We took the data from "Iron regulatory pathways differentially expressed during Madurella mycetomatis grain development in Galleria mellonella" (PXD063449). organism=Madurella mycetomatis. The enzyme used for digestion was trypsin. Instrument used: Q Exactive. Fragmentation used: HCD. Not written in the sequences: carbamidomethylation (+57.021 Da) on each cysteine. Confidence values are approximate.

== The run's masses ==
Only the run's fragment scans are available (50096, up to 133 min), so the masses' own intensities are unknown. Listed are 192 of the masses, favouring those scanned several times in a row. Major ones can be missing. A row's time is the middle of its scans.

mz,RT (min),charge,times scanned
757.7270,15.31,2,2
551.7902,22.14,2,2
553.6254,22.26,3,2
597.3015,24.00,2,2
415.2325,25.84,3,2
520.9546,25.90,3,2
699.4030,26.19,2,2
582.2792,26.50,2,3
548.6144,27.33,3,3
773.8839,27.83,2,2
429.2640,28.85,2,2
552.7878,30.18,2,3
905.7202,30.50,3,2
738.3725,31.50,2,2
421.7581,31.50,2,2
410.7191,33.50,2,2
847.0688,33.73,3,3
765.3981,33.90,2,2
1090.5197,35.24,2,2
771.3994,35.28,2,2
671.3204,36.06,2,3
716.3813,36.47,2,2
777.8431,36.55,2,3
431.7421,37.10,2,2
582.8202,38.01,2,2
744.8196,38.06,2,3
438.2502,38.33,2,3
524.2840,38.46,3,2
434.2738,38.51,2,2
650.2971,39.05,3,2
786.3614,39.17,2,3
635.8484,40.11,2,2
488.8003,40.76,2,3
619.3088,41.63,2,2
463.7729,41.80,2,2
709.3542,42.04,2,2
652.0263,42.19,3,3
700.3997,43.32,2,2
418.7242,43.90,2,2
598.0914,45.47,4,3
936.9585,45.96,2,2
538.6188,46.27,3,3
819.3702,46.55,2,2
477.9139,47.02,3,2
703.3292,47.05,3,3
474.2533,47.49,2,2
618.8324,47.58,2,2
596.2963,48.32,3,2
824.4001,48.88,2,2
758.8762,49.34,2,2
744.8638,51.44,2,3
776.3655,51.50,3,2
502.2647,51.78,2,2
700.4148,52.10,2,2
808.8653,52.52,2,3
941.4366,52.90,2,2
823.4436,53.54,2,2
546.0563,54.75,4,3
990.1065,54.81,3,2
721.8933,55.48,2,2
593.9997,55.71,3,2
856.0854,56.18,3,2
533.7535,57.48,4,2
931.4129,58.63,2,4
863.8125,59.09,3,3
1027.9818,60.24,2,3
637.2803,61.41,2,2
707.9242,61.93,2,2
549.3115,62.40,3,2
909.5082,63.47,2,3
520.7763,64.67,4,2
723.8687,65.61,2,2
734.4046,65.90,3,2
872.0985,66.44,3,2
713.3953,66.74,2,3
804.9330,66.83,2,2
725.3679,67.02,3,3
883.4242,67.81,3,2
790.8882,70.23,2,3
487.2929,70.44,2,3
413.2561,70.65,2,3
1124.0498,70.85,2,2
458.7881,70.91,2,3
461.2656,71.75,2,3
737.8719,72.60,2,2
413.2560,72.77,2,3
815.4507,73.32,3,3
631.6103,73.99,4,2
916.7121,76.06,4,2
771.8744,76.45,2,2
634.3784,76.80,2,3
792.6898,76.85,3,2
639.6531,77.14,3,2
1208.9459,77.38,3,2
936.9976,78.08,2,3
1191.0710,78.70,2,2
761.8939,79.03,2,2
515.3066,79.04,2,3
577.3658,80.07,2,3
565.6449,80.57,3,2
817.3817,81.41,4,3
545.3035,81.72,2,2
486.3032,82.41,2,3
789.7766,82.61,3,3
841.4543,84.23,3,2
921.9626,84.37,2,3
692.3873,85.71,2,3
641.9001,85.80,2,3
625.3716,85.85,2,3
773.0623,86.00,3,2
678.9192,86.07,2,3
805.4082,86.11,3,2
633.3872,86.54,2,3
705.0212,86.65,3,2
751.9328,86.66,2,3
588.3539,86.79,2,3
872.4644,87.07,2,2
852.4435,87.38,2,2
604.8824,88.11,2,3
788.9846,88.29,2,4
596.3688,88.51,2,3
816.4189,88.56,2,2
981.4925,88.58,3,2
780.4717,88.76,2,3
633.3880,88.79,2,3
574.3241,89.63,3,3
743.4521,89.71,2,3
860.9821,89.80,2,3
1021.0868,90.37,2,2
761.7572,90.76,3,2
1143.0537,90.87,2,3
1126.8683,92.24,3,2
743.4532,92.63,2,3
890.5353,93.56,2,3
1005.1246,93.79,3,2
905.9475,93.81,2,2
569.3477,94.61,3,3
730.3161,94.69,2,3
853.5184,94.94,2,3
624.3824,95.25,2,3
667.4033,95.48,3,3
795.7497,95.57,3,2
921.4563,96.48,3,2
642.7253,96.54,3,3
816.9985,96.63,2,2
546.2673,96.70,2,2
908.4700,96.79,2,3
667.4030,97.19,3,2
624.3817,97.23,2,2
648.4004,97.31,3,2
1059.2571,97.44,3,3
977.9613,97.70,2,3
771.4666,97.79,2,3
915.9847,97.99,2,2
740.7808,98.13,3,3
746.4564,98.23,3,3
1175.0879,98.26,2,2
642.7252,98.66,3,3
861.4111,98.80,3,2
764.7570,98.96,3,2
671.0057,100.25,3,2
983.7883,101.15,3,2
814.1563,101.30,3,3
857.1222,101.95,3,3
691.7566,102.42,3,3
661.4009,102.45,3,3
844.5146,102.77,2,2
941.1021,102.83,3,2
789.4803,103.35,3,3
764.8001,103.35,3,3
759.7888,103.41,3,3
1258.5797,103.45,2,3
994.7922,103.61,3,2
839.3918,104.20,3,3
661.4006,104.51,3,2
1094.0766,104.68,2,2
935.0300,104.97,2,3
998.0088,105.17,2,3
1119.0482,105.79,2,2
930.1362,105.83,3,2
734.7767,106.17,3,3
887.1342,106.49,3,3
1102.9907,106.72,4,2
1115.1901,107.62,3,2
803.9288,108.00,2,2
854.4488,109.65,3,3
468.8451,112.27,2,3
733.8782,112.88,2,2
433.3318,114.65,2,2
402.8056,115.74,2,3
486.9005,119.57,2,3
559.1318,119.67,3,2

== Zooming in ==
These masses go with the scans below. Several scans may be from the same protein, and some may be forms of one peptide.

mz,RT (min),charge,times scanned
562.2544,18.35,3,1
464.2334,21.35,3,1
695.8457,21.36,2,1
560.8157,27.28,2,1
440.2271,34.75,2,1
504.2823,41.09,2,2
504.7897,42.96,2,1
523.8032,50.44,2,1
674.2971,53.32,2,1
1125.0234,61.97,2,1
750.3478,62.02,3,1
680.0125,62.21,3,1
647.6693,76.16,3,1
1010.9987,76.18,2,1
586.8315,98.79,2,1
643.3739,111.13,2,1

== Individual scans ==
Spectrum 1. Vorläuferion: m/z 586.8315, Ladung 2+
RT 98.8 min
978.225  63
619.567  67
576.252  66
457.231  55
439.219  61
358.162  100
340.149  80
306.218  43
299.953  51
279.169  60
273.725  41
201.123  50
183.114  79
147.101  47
Sequences that fit:
1. EVEVINPLFL | 90%
Explained peaks: 201.123 a2, 279.169 y2, 340.149 b3-H2O, 358.162 b3, 439.219 b4-H2O, 457.231 b4

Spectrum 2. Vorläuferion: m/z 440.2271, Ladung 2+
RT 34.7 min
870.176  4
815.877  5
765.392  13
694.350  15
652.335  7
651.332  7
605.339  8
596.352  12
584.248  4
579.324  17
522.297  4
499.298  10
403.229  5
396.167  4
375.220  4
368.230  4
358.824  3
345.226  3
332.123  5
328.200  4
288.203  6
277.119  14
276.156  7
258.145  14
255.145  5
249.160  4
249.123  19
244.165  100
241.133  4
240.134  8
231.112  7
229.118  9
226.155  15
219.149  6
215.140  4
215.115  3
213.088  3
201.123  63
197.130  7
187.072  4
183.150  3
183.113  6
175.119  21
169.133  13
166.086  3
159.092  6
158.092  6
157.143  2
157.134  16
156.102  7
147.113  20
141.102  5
Sequences that fit:
1. DIEFVEK | 98%
Explained peaks: 147.113 y1, 201.123 a2, 229.118 b2, 258.145 y2-H2O, 276.156 y2, 375.220 y3, 522.297 y4, 651.332 y5

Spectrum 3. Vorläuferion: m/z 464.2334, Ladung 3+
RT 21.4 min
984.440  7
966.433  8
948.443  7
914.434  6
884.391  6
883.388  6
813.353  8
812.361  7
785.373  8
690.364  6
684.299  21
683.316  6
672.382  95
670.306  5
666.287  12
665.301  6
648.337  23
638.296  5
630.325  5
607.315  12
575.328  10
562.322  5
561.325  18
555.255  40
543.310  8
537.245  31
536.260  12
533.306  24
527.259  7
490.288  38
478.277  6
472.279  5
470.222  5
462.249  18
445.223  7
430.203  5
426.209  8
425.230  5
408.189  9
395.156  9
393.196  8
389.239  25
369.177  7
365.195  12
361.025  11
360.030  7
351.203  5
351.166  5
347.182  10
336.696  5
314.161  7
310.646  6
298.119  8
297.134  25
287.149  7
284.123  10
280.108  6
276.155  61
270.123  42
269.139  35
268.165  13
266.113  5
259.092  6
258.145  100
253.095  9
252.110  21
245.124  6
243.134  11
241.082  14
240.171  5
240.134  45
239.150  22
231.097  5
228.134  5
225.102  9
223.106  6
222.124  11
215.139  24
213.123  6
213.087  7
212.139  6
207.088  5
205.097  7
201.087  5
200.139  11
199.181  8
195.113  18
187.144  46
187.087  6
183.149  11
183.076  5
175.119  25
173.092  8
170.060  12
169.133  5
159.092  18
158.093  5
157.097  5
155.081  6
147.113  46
Sequences that fit:
1. QWKEEEATIEK | 99%
Explained peaks: 147.113 y1, 159.092 imm W, 222.124 b3^2, 258.145 y2-H2O, 276.155 y2, 287.149 a2, 297.134 b2-H2O, 298.119 b2-NH3, 351.166 b5^2, 389.239 y3, 425.230 b3-H2O, 426.209 b3-NH3, 472.279 y4-H2O, 490.288 y4, 543.310 y5-H2O, 555.255 b4-NH3, 561.325 y5, 683.316 b5-H2O, 684.299 b5-NH3, 690.364 y6, 812.361 b6-H2O, 883.388 b7-H2O, 884.391 b7-H2O+i, 948.443 y8, 984.440 b8-H2O
Looks chimeric with: HNILEHDASLSR/3 at m/z 464.57, with 175.119 y1, 252.110 b2, 365.195 b3, 478.277 b4, 533.306 y5, 607.315 b5, 914.434 y8

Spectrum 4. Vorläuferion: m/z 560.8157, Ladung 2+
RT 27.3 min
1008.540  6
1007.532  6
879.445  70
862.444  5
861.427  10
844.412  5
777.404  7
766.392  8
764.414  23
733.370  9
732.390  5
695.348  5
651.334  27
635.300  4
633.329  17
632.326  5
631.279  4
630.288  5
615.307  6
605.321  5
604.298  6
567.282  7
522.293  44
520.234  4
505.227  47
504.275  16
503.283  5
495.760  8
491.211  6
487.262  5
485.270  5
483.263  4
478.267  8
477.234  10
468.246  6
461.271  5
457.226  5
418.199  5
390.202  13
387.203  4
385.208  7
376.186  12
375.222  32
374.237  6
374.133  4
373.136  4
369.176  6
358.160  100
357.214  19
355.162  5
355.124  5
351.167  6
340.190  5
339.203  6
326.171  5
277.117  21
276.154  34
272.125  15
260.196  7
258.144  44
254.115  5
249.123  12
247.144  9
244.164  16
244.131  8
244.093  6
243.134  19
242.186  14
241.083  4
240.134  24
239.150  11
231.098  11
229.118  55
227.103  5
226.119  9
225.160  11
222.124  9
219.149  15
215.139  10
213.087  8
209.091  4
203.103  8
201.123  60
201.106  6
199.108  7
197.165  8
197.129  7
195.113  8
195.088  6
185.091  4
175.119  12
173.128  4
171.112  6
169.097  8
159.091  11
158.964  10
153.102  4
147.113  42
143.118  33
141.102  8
Compared with scan 2, the neutral mass is about 241.18 Da heavier. Shared peaks include scan 2's y1, y2, y3, y4 and y5.
Sequences that fit:
1. LKDIEFVEK | 99%
Explained peaks: 147.113 y1, 225.160 b2-NH3, 242.186 b2, 258.144 y2-H2O, 276.154 y2, 326.171 y5^2, 339.203 b3-H2O, 340.190 b3-NH3, 357.214 b3, 358.160 internal-DIE, 375.222 y3, 376.186 internal-EFV, 390.202 internal-IEF, 495.760 y8-NH3^2, 504.275 y8^2, 505.227 internal-DIEF, 522.293 y4, 633.329 y5-H2O, 651.334 y5, 764.414 y6, 861.427 y7-H2O, 879.445 y7, 1007.532 y8, 1008.540 y8+i
Looks chimeric with: GLQKEFDQTEENIK/3 at m/z 560.28, with 171.112 b2, 260.196 y2, 374.237 y3, 503.283 y4, 632.326 y5, 733.370 y6

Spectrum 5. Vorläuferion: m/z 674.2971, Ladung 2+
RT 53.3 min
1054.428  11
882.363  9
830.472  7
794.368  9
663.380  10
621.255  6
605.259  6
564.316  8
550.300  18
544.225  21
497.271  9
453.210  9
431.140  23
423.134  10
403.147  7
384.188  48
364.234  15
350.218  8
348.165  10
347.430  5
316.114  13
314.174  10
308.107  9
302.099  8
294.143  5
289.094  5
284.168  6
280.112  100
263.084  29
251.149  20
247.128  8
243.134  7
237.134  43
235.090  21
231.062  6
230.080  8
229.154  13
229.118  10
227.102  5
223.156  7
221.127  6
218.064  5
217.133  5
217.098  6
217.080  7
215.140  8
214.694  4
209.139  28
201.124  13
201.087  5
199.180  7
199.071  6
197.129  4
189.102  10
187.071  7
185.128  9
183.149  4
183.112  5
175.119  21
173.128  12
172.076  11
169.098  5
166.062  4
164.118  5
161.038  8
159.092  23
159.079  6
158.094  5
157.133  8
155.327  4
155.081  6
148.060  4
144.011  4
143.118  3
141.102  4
Sequences that fit:
1. CFDDAEIIHVE | 80%
Explained peaks: 148.060 y1, 229.118 y2-H2O, 247.128 y2, 280.112 a2, 302.099 internal-DDA, 308.107 b2, 314.174 internal-AEI, 316.114 internal-DAE, 350.218 internal-IHV, 364.234 internal-IIH, 384.188 y3, 423.134 b3, 431.140 internal-DDAE, 497.271 y4

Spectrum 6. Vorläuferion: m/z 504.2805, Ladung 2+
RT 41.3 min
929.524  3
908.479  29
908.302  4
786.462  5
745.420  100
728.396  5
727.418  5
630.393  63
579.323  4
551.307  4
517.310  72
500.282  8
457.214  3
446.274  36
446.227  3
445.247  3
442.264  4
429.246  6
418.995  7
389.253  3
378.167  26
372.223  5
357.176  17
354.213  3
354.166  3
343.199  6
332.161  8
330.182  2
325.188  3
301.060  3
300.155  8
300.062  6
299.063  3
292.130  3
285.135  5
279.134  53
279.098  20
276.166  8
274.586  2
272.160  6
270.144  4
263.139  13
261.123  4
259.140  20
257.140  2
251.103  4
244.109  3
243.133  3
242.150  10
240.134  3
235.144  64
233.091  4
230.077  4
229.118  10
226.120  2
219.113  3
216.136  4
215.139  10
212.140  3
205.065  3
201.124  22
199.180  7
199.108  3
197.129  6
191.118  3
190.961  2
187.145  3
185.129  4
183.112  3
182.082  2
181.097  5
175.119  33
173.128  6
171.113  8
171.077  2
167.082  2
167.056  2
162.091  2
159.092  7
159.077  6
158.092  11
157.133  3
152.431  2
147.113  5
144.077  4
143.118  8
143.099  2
Sequences that fit:
1. VYDIAGLTR | 99%
Explained peaks: 143.118 internal-GL-CO, 157.133 internal-IA-CO, 158.092 y1-NH3, 171.113 internal-GL, 175.119 y1, 185.129 internal-IA, 187.145 internal-LT-CO, 197.129 internal-LT-H2O, 201.124 internal-DI-CO, 215.139 internal-LT, 229.118 internal-DI, 235.144 a2, 242.150 internal-IAG, 251.103 internal-YD-CO, 259.140 y2-NH3, 263.139 b2, 272.160 internal-GLT, 276.166 y2, 279.098 internal-YD, 300.155 internal-DIA, 343.199 internal-AGLT, 357.176 internal-DIAG, 372.223 y3-NH3, 378.167 b3, 389.253 y3, 429.246 y4-NH3, 446.227 y8-NH3^2, 446.274 y4, 500.282 y5-NH3, 517.310 y5, 630.393 y6, 727.418 y7-H2O, 728.396 y7-NH3, 745.420 y7, 908.479 y8

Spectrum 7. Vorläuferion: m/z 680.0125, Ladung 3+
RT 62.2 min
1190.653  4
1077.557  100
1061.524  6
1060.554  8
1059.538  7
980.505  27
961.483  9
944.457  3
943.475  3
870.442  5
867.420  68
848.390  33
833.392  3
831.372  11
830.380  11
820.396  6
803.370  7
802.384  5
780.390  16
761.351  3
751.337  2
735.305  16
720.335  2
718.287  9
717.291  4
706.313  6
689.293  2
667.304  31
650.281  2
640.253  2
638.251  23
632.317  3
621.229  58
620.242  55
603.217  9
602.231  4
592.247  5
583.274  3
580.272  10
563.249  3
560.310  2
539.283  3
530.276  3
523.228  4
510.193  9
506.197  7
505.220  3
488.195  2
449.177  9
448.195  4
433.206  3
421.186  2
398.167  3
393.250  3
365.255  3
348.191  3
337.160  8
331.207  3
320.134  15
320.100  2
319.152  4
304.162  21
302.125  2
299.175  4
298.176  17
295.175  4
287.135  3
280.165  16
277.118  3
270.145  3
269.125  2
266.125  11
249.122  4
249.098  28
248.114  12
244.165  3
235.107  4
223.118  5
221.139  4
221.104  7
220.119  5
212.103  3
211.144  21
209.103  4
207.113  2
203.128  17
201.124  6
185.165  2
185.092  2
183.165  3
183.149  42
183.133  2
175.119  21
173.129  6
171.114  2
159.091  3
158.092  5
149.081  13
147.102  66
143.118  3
Sequences that fit:
1. QHAEGDPIIPLSISFEER | 99%
Explained peaks: 158.092 y1-NH3, 173.129 internal-LS-CO, 175.119 y1, 183.149 internal-PI-CO, 201.124 internal-LS, 207.113 internal-SF-CO, 209.103 internal-HA, 211.144 internal-PI, 235.107 internal-SF, 248.114 b2-H2O, 249.098 b2-NH3, 249.122 internal-FE-CO, 266.125 b2, 277.118 internal-FE, 280.165 internal-PLS-H2O, 287.135 y2-NH3, 298.176 internal-PLS, 304.162 y2, 319.152 b3-H2O, 320.134 b3-NH3, 337.160 b3, 348.191 internal-ISF, 433.206 y3, 448.195 b4-H2O, 449.177 b4-NH3, 505.220 b5-H2O, 506.197 b5-NH3, 523.228 b5, 530.276 y9-H2O^2, 539.283 y9^2, 563.249 y4-NH3, 580.272 y4, 620.242 b6-H2O, 621.229 b6-NH3, 638.251 b6, 650.281 y5-NH3, 667.304 y5, 717.291 b7-H2O, 735.305 b7, 780.390 y6, 820.396 a8, 830.380 b8-H2O, 848.390 b8, 867.420 y7, 961.483 b9, 980.505 y8, 1059.538 y9-H2O, 1077.557 y9

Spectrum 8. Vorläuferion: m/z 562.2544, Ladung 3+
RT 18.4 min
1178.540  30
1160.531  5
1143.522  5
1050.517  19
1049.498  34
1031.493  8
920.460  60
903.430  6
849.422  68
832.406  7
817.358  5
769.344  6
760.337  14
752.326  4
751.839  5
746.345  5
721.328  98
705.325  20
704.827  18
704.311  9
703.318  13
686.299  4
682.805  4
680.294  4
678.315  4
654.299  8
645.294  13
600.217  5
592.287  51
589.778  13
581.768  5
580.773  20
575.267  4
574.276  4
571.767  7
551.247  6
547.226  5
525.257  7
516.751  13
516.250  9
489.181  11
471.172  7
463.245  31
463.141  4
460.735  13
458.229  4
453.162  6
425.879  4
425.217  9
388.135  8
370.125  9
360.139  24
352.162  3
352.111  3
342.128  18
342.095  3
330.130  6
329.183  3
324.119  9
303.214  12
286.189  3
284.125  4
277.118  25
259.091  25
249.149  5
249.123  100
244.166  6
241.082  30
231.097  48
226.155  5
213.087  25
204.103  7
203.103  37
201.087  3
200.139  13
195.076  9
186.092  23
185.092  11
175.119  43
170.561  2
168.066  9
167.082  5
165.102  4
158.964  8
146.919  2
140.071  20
Sequences that fit:
1. FETEEEAKEECKR | 99%
Explained peaks: 175.119 y1, 200.139 internal-AK, 201.087 internal-EA, 203.103 internal-ET-CO, 213.087 internal-ET-H2O, 231.097 internal-ET, 241.082 internal-EE-H2O, 249.123 a2, 259.091 internal-EE, 277.118 b2, 286.189 y2-NH3, 303.214 y2, 329.183 internal-EAK, 330.130 internal-EEA, 342.128 internal-ETE-H2O, 352.162 y5-H2O^2, 360.139 internal-ETE, 370.125 internal-EEE-H2O, 388.135 internal-EEE, 425.217 y6^2, 460.735 y7^2, 463.245 y3, 489.181 internal-ETEE, 516.250 y8-H2O^2, 525.257 y8^2, 574.276 y4-H2O, 575.267 y4-NH3, 580.773 y9-H2O^2, 589.778 y9^2, 592.287 y4, 645.294 y10-H2O^2, 654.299 y10^2, 703.318 y5-H2O, 704.827 y11^2, 705.325 y11^2+i, 721.328 y5, 760.337 y12-H2O^2, 769.344 y12^2, 832.406 y6-NH3, 849.422 y6, 903.430 y7-NH3, 920.460 y7, 1031.493 y8-H2O, 1049.498 y8, 1160.531 y9-H2O, 1178.540 y9

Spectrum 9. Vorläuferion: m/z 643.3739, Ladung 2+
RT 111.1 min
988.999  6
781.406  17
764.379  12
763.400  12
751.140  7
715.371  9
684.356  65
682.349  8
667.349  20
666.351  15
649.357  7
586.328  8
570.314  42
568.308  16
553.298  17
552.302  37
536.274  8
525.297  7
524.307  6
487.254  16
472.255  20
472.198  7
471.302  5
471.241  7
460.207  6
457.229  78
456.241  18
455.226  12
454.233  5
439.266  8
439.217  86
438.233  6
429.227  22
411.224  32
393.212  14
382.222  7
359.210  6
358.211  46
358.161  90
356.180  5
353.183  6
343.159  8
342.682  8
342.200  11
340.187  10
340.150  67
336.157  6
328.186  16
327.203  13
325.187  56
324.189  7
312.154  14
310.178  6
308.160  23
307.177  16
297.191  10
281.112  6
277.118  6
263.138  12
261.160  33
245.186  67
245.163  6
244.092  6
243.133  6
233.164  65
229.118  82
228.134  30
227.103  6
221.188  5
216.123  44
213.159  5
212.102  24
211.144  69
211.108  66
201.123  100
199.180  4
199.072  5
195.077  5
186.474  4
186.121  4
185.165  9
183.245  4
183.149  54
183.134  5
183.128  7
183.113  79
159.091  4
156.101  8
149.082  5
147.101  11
Sequences that fit:
1. EVEVINPLFLL | 99%
Explained peaks: 183.149 internal-PL-CO, 185.165 internal-VI-CO, 201.123 a2, 211.108 b2-H2O, 211.144 internal-PL, 212.102 internal-NP, 213.159 internal-VI, 228.134 internal-IN, 229.118 b2, 233.164 internal-LF-CO, 245.186 y2, 261.160 internal-LF, 310.178 internal-VEV-H2O, 324.189 internal-EVI-H2O, 325.187 internal-INP, 327.203 internal-VIN, 328.186 internal-VEV, 340.150 b3-H2O, 342.200 internal-EVI, 358.161 b3, 358.211 internal-PLF, 439.217 b4-H2O, 456.241 internal-EVIN, 457.229 b4, 472.255 internal-NPLF, 552.302 b5-H2O, 570.314 b5, 666.351 b6-H2O, 684.356 b6, 763.400 b7-H2O, 764.379 b7-NH3, 781.406 b7

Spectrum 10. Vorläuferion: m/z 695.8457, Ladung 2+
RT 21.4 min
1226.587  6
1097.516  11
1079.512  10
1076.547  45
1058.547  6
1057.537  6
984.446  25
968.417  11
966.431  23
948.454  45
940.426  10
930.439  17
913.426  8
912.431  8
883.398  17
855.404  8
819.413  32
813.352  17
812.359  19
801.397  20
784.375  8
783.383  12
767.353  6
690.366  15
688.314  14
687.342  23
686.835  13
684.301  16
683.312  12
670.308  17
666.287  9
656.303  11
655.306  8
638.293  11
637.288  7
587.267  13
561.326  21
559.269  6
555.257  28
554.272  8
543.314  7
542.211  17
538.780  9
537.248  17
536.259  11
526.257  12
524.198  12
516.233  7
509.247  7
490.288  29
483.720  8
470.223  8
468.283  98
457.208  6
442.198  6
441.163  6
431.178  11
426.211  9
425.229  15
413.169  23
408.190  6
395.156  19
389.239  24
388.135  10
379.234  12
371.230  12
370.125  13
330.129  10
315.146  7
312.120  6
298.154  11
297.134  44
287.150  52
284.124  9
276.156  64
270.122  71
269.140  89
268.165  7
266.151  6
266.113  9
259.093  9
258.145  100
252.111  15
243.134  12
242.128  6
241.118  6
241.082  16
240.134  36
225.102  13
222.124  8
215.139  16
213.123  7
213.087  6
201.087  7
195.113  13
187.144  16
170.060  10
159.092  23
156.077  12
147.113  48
Same neutral mass as scan 3, at another charge and at about the same time. The peaks in common include scan 3's y1, y2, y3, y4, y5, y6 and y8.
Sequences that fit:
1. QWKEEEATIEK | 99%
Explained peaks: 147.113 y1, 159.092 imm W, 187.144 internal-TI-CO, 201.087 internal-EA, 215.139 internal-TI, 241.082 internal-EE-H2O, 243.134 internal-IE, 258.145 y2-H2O, 259.093 internal-EE, 276.156 y2, 287.150 a2, 297.134 b2-H2O, 312.120 internal-EEA-H2O, 315.146 b2, 330.129 internal-EEA, 370.125 internal-EEE-H2O, 371.230 y3-H2O, 388.135 internal-EEE, 389.239 y3, 425.229 b3-H2O, 426.211 b3-NH3, 431.178 internal-EEAT, 442.198 b7-H2O^2, 490.288 y4, 516.233 internal-KEEE, 538.780 y9^2, 543.314 y5-H2O, 554.272 b4-H2O, 555.257 b4-NH3, 561.326 y5, 683.312 b5-H2O, 684.301 b5-NH3, 686.835 parent-H2O^2, 690.366 y6, 801.397 y7-H2O, 812.359 b6-H2O, 819.413 y7, 883.398 b7-H2O, 930.439 y8-H2O, 948.454 y8, 984.446 b8-H2O, 1058.547 y9-H2O, 1076.547 y9

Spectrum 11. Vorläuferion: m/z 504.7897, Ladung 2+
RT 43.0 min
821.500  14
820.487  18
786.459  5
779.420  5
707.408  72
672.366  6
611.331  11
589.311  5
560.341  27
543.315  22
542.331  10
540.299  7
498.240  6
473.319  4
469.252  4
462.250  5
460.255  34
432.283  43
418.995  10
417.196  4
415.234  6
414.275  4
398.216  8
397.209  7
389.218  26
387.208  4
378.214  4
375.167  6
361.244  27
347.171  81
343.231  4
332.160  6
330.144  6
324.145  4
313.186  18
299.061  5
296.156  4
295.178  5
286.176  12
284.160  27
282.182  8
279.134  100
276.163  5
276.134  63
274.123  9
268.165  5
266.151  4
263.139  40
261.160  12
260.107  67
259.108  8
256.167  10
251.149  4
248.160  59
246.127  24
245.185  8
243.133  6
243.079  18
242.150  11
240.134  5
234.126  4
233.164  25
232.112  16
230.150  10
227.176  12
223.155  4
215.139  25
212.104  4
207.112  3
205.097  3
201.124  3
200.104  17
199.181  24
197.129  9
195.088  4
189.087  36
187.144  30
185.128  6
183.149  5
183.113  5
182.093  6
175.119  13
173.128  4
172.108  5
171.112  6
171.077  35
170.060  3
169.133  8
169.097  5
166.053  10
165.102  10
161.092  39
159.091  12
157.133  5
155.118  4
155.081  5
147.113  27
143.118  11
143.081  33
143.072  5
Sequences that fit:
1. STLFQAITK | 99%
Explained peaks: 147.113 y1, 161.092 a2, 171.077 b2-H2O, 189.087 b2, 230.150 y2-H2O, 248.160 y2, 268.165 internal-AIT-H2O, 284.160 b3-H2O, 286.176 internal-AIT, 313.186 internal-QAI, 343.231 y3-H2O, 347.171 internal-FQA, 361.244 y3, 389.218 internal-LFQ, 414.275 y4-H2O, 432.283 y4, 460.255 internal-LFQA, 542.331 y5-H2O, 543.315 y5-NH3, 560.341 y5, 707.408 y6, 820.487 y7

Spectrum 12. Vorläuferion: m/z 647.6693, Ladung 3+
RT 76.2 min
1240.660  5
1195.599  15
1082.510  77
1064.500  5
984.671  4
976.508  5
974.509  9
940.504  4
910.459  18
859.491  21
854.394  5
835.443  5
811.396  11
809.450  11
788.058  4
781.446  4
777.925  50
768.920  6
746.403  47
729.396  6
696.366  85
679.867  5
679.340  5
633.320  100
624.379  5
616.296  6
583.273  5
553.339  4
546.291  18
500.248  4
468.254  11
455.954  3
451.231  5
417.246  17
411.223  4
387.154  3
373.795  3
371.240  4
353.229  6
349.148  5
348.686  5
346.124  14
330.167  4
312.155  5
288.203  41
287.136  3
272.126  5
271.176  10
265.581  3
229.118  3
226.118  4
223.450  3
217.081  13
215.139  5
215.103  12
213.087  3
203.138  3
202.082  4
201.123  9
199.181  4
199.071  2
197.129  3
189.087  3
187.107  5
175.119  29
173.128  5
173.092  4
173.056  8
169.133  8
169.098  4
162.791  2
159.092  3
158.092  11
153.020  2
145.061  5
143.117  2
Sequences that fit:
1. GDVDPVRDLDIISEELR | 99%
Explained peaks: 145.061 a2, 158.092 y1-NH3, 169.133 internal-PV-CO, 173.056 b2, 173.128 internal-IS-CO, 175.119 y1, 187.107 internal-DV-CO, 189.087 internal-SE-CO, 197.129 internal-PV, 199.071 internal-SE-H2O, 201.123 internal-IS, 213.087 internal-DP, 215.103 internal-DV, 217.081 internal-SE, 229.118 internal-DL, 271.176 y2-NH3, 272.126 b3, 288.203 y2, 312.155 internal-VDP, 330.167 internal-ISE, 346.124 internal-SEE, 353.229 internal-PVR, 387.154 b4, 411.223 internal-VDPV, 417.246 y3, 468.254 internal-DPVR, 500.248 internal-RDLD, 546.291 y4, 583.273 b6, 616.296 y5-NH3, 633.320 y5, 679.867 y11^2, 696.366 internal-PVRDLD, 729.396 y12^2, 746.403 y6, 768.920 y13-H2O^2, 777.925 y13^2, 835.443 y14^2, 854.394 b8, 859.491 y7, 974.509 y8, 1064.500 b10-H2O, 1082.510 b10, 1195.599 b11

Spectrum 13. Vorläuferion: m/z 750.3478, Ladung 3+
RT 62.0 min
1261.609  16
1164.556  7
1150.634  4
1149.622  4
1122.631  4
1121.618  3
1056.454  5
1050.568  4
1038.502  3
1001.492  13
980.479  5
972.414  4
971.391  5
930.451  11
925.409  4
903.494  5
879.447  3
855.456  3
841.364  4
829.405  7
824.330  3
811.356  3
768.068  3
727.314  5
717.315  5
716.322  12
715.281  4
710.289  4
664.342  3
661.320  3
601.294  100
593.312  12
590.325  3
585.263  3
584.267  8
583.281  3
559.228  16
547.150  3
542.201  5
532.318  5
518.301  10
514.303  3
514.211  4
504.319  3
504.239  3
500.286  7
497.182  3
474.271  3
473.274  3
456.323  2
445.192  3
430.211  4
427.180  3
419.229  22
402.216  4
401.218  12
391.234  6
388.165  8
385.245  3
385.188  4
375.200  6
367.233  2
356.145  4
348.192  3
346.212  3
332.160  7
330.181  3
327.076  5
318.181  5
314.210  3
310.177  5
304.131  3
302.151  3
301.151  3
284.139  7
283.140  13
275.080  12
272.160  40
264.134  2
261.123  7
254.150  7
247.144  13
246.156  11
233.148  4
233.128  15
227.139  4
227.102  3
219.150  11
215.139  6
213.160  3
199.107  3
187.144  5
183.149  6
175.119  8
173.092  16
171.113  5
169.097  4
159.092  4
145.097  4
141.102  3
Sequences that fit:
1. CNLGNPANFPYATIDPEEAR | 99%
Explained peaks: 175.119 y1, 246.156 y2, 275.080 b2, 283.140 internal-NPA, 301.151 y5^2, 332.160 internal-PYA, 356.145 internal-PEE, 375.200 y3, 388.165 b3, 427.180 b4-H2O, 430.211 internal-PANF, 445.192 b4, 504.239 y4, 542.201 b5-NH3, 559.228 b5, 583.281 y5-H2O, 584.267 y5-NH3, 601.294 y5, 661.320 internal-PYATID, 710.289 b7-NH3, 716.322 y6, 727.314 b7, 824.330 b8-NH3, 829.405 y7, 841.364 b8, 930.451 y8, 1001.492 y9, 1164.556 y10, 1261.609 y11

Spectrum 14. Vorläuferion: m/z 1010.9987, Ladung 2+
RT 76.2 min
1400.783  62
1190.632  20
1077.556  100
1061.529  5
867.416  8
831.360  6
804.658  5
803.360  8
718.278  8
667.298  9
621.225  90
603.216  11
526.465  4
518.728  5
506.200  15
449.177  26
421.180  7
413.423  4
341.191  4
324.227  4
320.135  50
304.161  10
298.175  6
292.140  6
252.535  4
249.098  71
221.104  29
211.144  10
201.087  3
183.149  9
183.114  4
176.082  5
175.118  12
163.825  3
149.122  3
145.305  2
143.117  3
Compared with scan 7, this peptide measures about 17.03 Da lighter. Recurring here: scan 7's y1, y2, y5, y7 and y9. Moved by the same mass: scan 7's b2 to 249.098, b3 to 320.135, b5 to 506.200, b6 to 621.225, b7 to 718.278.
Sequences that fit:
1. (pyro)-QHAEGDPIIPLSISFEER | 99%
Explained peaks: 175.118 y1, 183.149 internal-PI-CO, 201.087 internal-AE, 211.144 internal-PI, 221.104 a2, 249.098 b2, 292.140 a3, 298.175 internal-PLS, 304.161 y2, 320.135 b3, 324.227 internal-PII, 421.180 a4, 449.177 b4, 506.200 b5, 603.216 b6-H2O, 621.225 b6, 667.298 y5, 718.278 b7, 831.360 b8, 867.416 y7, 1077.556 y9, 1190.632 y10, 1400.783 y12

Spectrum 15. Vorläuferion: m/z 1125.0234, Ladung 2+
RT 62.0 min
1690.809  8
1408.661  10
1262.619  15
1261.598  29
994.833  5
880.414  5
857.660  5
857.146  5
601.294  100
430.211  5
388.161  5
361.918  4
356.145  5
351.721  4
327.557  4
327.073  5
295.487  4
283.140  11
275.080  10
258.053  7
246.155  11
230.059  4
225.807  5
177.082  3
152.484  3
The same neutral mass as scan 13, at another charge and at about the same time. Shared peaks include that scan's b2, b3, y2, y5 and y11.
Sequences that fit:
1. CNLGNPANFPYATIDPEEAR | 90%
Explained peaks: 246.155 y2, 258.053 b2-NH3, 275.080 b2, 283.140 internal-NPA, 356.145 internal-PEE, 388.161 b3, 601.294 y5, 1261.598 y11, 1408.661 y12, 1690.809 y15

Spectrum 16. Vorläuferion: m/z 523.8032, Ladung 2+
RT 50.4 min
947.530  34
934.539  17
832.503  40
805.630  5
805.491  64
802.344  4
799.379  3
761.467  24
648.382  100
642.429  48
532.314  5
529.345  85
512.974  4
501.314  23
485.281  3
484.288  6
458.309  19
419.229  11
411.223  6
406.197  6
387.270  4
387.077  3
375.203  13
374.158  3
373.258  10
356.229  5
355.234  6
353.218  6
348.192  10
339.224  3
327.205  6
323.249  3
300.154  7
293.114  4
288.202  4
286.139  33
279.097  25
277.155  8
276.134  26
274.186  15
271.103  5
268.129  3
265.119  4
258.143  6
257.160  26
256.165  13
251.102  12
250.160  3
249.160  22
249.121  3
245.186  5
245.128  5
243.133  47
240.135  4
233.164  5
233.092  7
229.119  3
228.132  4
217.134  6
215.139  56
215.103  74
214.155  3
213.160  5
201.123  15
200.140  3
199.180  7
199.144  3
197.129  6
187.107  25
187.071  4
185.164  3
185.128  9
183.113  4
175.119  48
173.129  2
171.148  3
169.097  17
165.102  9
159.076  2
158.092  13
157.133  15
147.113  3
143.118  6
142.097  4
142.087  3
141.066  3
Sequences that fit:
1. VDAIFQVVR | 99%
Explained peaks: 158.092 y1-NH3, 175.119 y1, 187.107 a2, 215.103 b2, 257.160 y2-NH3, 258.143 a3, 268.129 b3-H2O, 274.186 y2, 286.139 b3, 300.154 internal-DAI, 327.205 internal-QVV, 356.229 y3-NH3, 373.258 y3, 375.203 internal-FQV, 484.288 y4-NH3, 501.314 y4, 648.382 y5, 761.467 y6, 832.503 y7, 947.530 y8

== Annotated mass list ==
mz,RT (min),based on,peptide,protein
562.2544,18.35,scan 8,FETEEEAKEECKR,Obg-like ATPase 1 (A0A175W112)
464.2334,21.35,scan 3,QWKEEEATIEK,Obg-like ATPase 1 (A0A175W112)
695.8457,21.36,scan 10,QWKEEEATIEK,Obg-like ATPase 1 (A0A175W112)
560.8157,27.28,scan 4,LKDIEFVEK,Obg-like ATPase 1 (A0A175W112)
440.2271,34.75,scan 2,DIEFVEK,Obg-like ATPase 1 (A0A175W112)
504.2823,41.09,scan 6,VYDIAGLTR,Obg-like ATPase 1 (A0A175W112)
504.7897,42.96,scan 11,STLFQAITK,Obg-like ATPase 1 (A0A175W112)
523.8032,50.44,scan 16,VDAIFQVVR,Obg-like ATPase 1 (A0A175W112)
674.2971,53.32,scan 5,CFDDAEIIHVE (uncertain),"Obg-like ATPase 1 (A0A175W112), if the peptide is right"
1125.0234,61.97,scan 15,CNLGNPANFPYATIDPEEAR,Obg-like ATPase 1 (A0A175W112)
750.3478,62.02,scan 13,CNLGNPANFPYATIDPEEAR,Obg-like ATPase 1 (A0A175W112)
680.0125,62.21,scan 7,QHAEGDPIIPLSISFEER,Obg-like ATPase 1 (A0A175W112)
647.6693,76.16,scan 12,GDVDPVRDLDIISEELR,Obg-like ATPase 1 (A0A175W112)
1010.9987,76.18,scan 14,(pyro)-QHAEGDPIIPLSISFEER,Obg-like ATPase 1 (A0A175W112)
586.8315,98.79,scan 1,EVEVINPLFL,Obg-like ATPase 1 (A0A175W112)
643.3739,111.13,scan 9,EVEVINPLFLL,Obg-like ATPase 1 (A0A175W112)

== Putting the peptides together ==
- Scans 1, 2, 3, 4, 6, 7, 8, 9, 10, 11, 12, 13, 14, 15 and 16: 12 peptides of Obg-like ATPase 1 (MMYC01_206335, A0A175W112). These scans cover residues 34-62, 89-97, 116-124, 136-161, 181-191, 211-221, 254-271 and 275-287 of its 394 residues. Scan 5 may belong here too.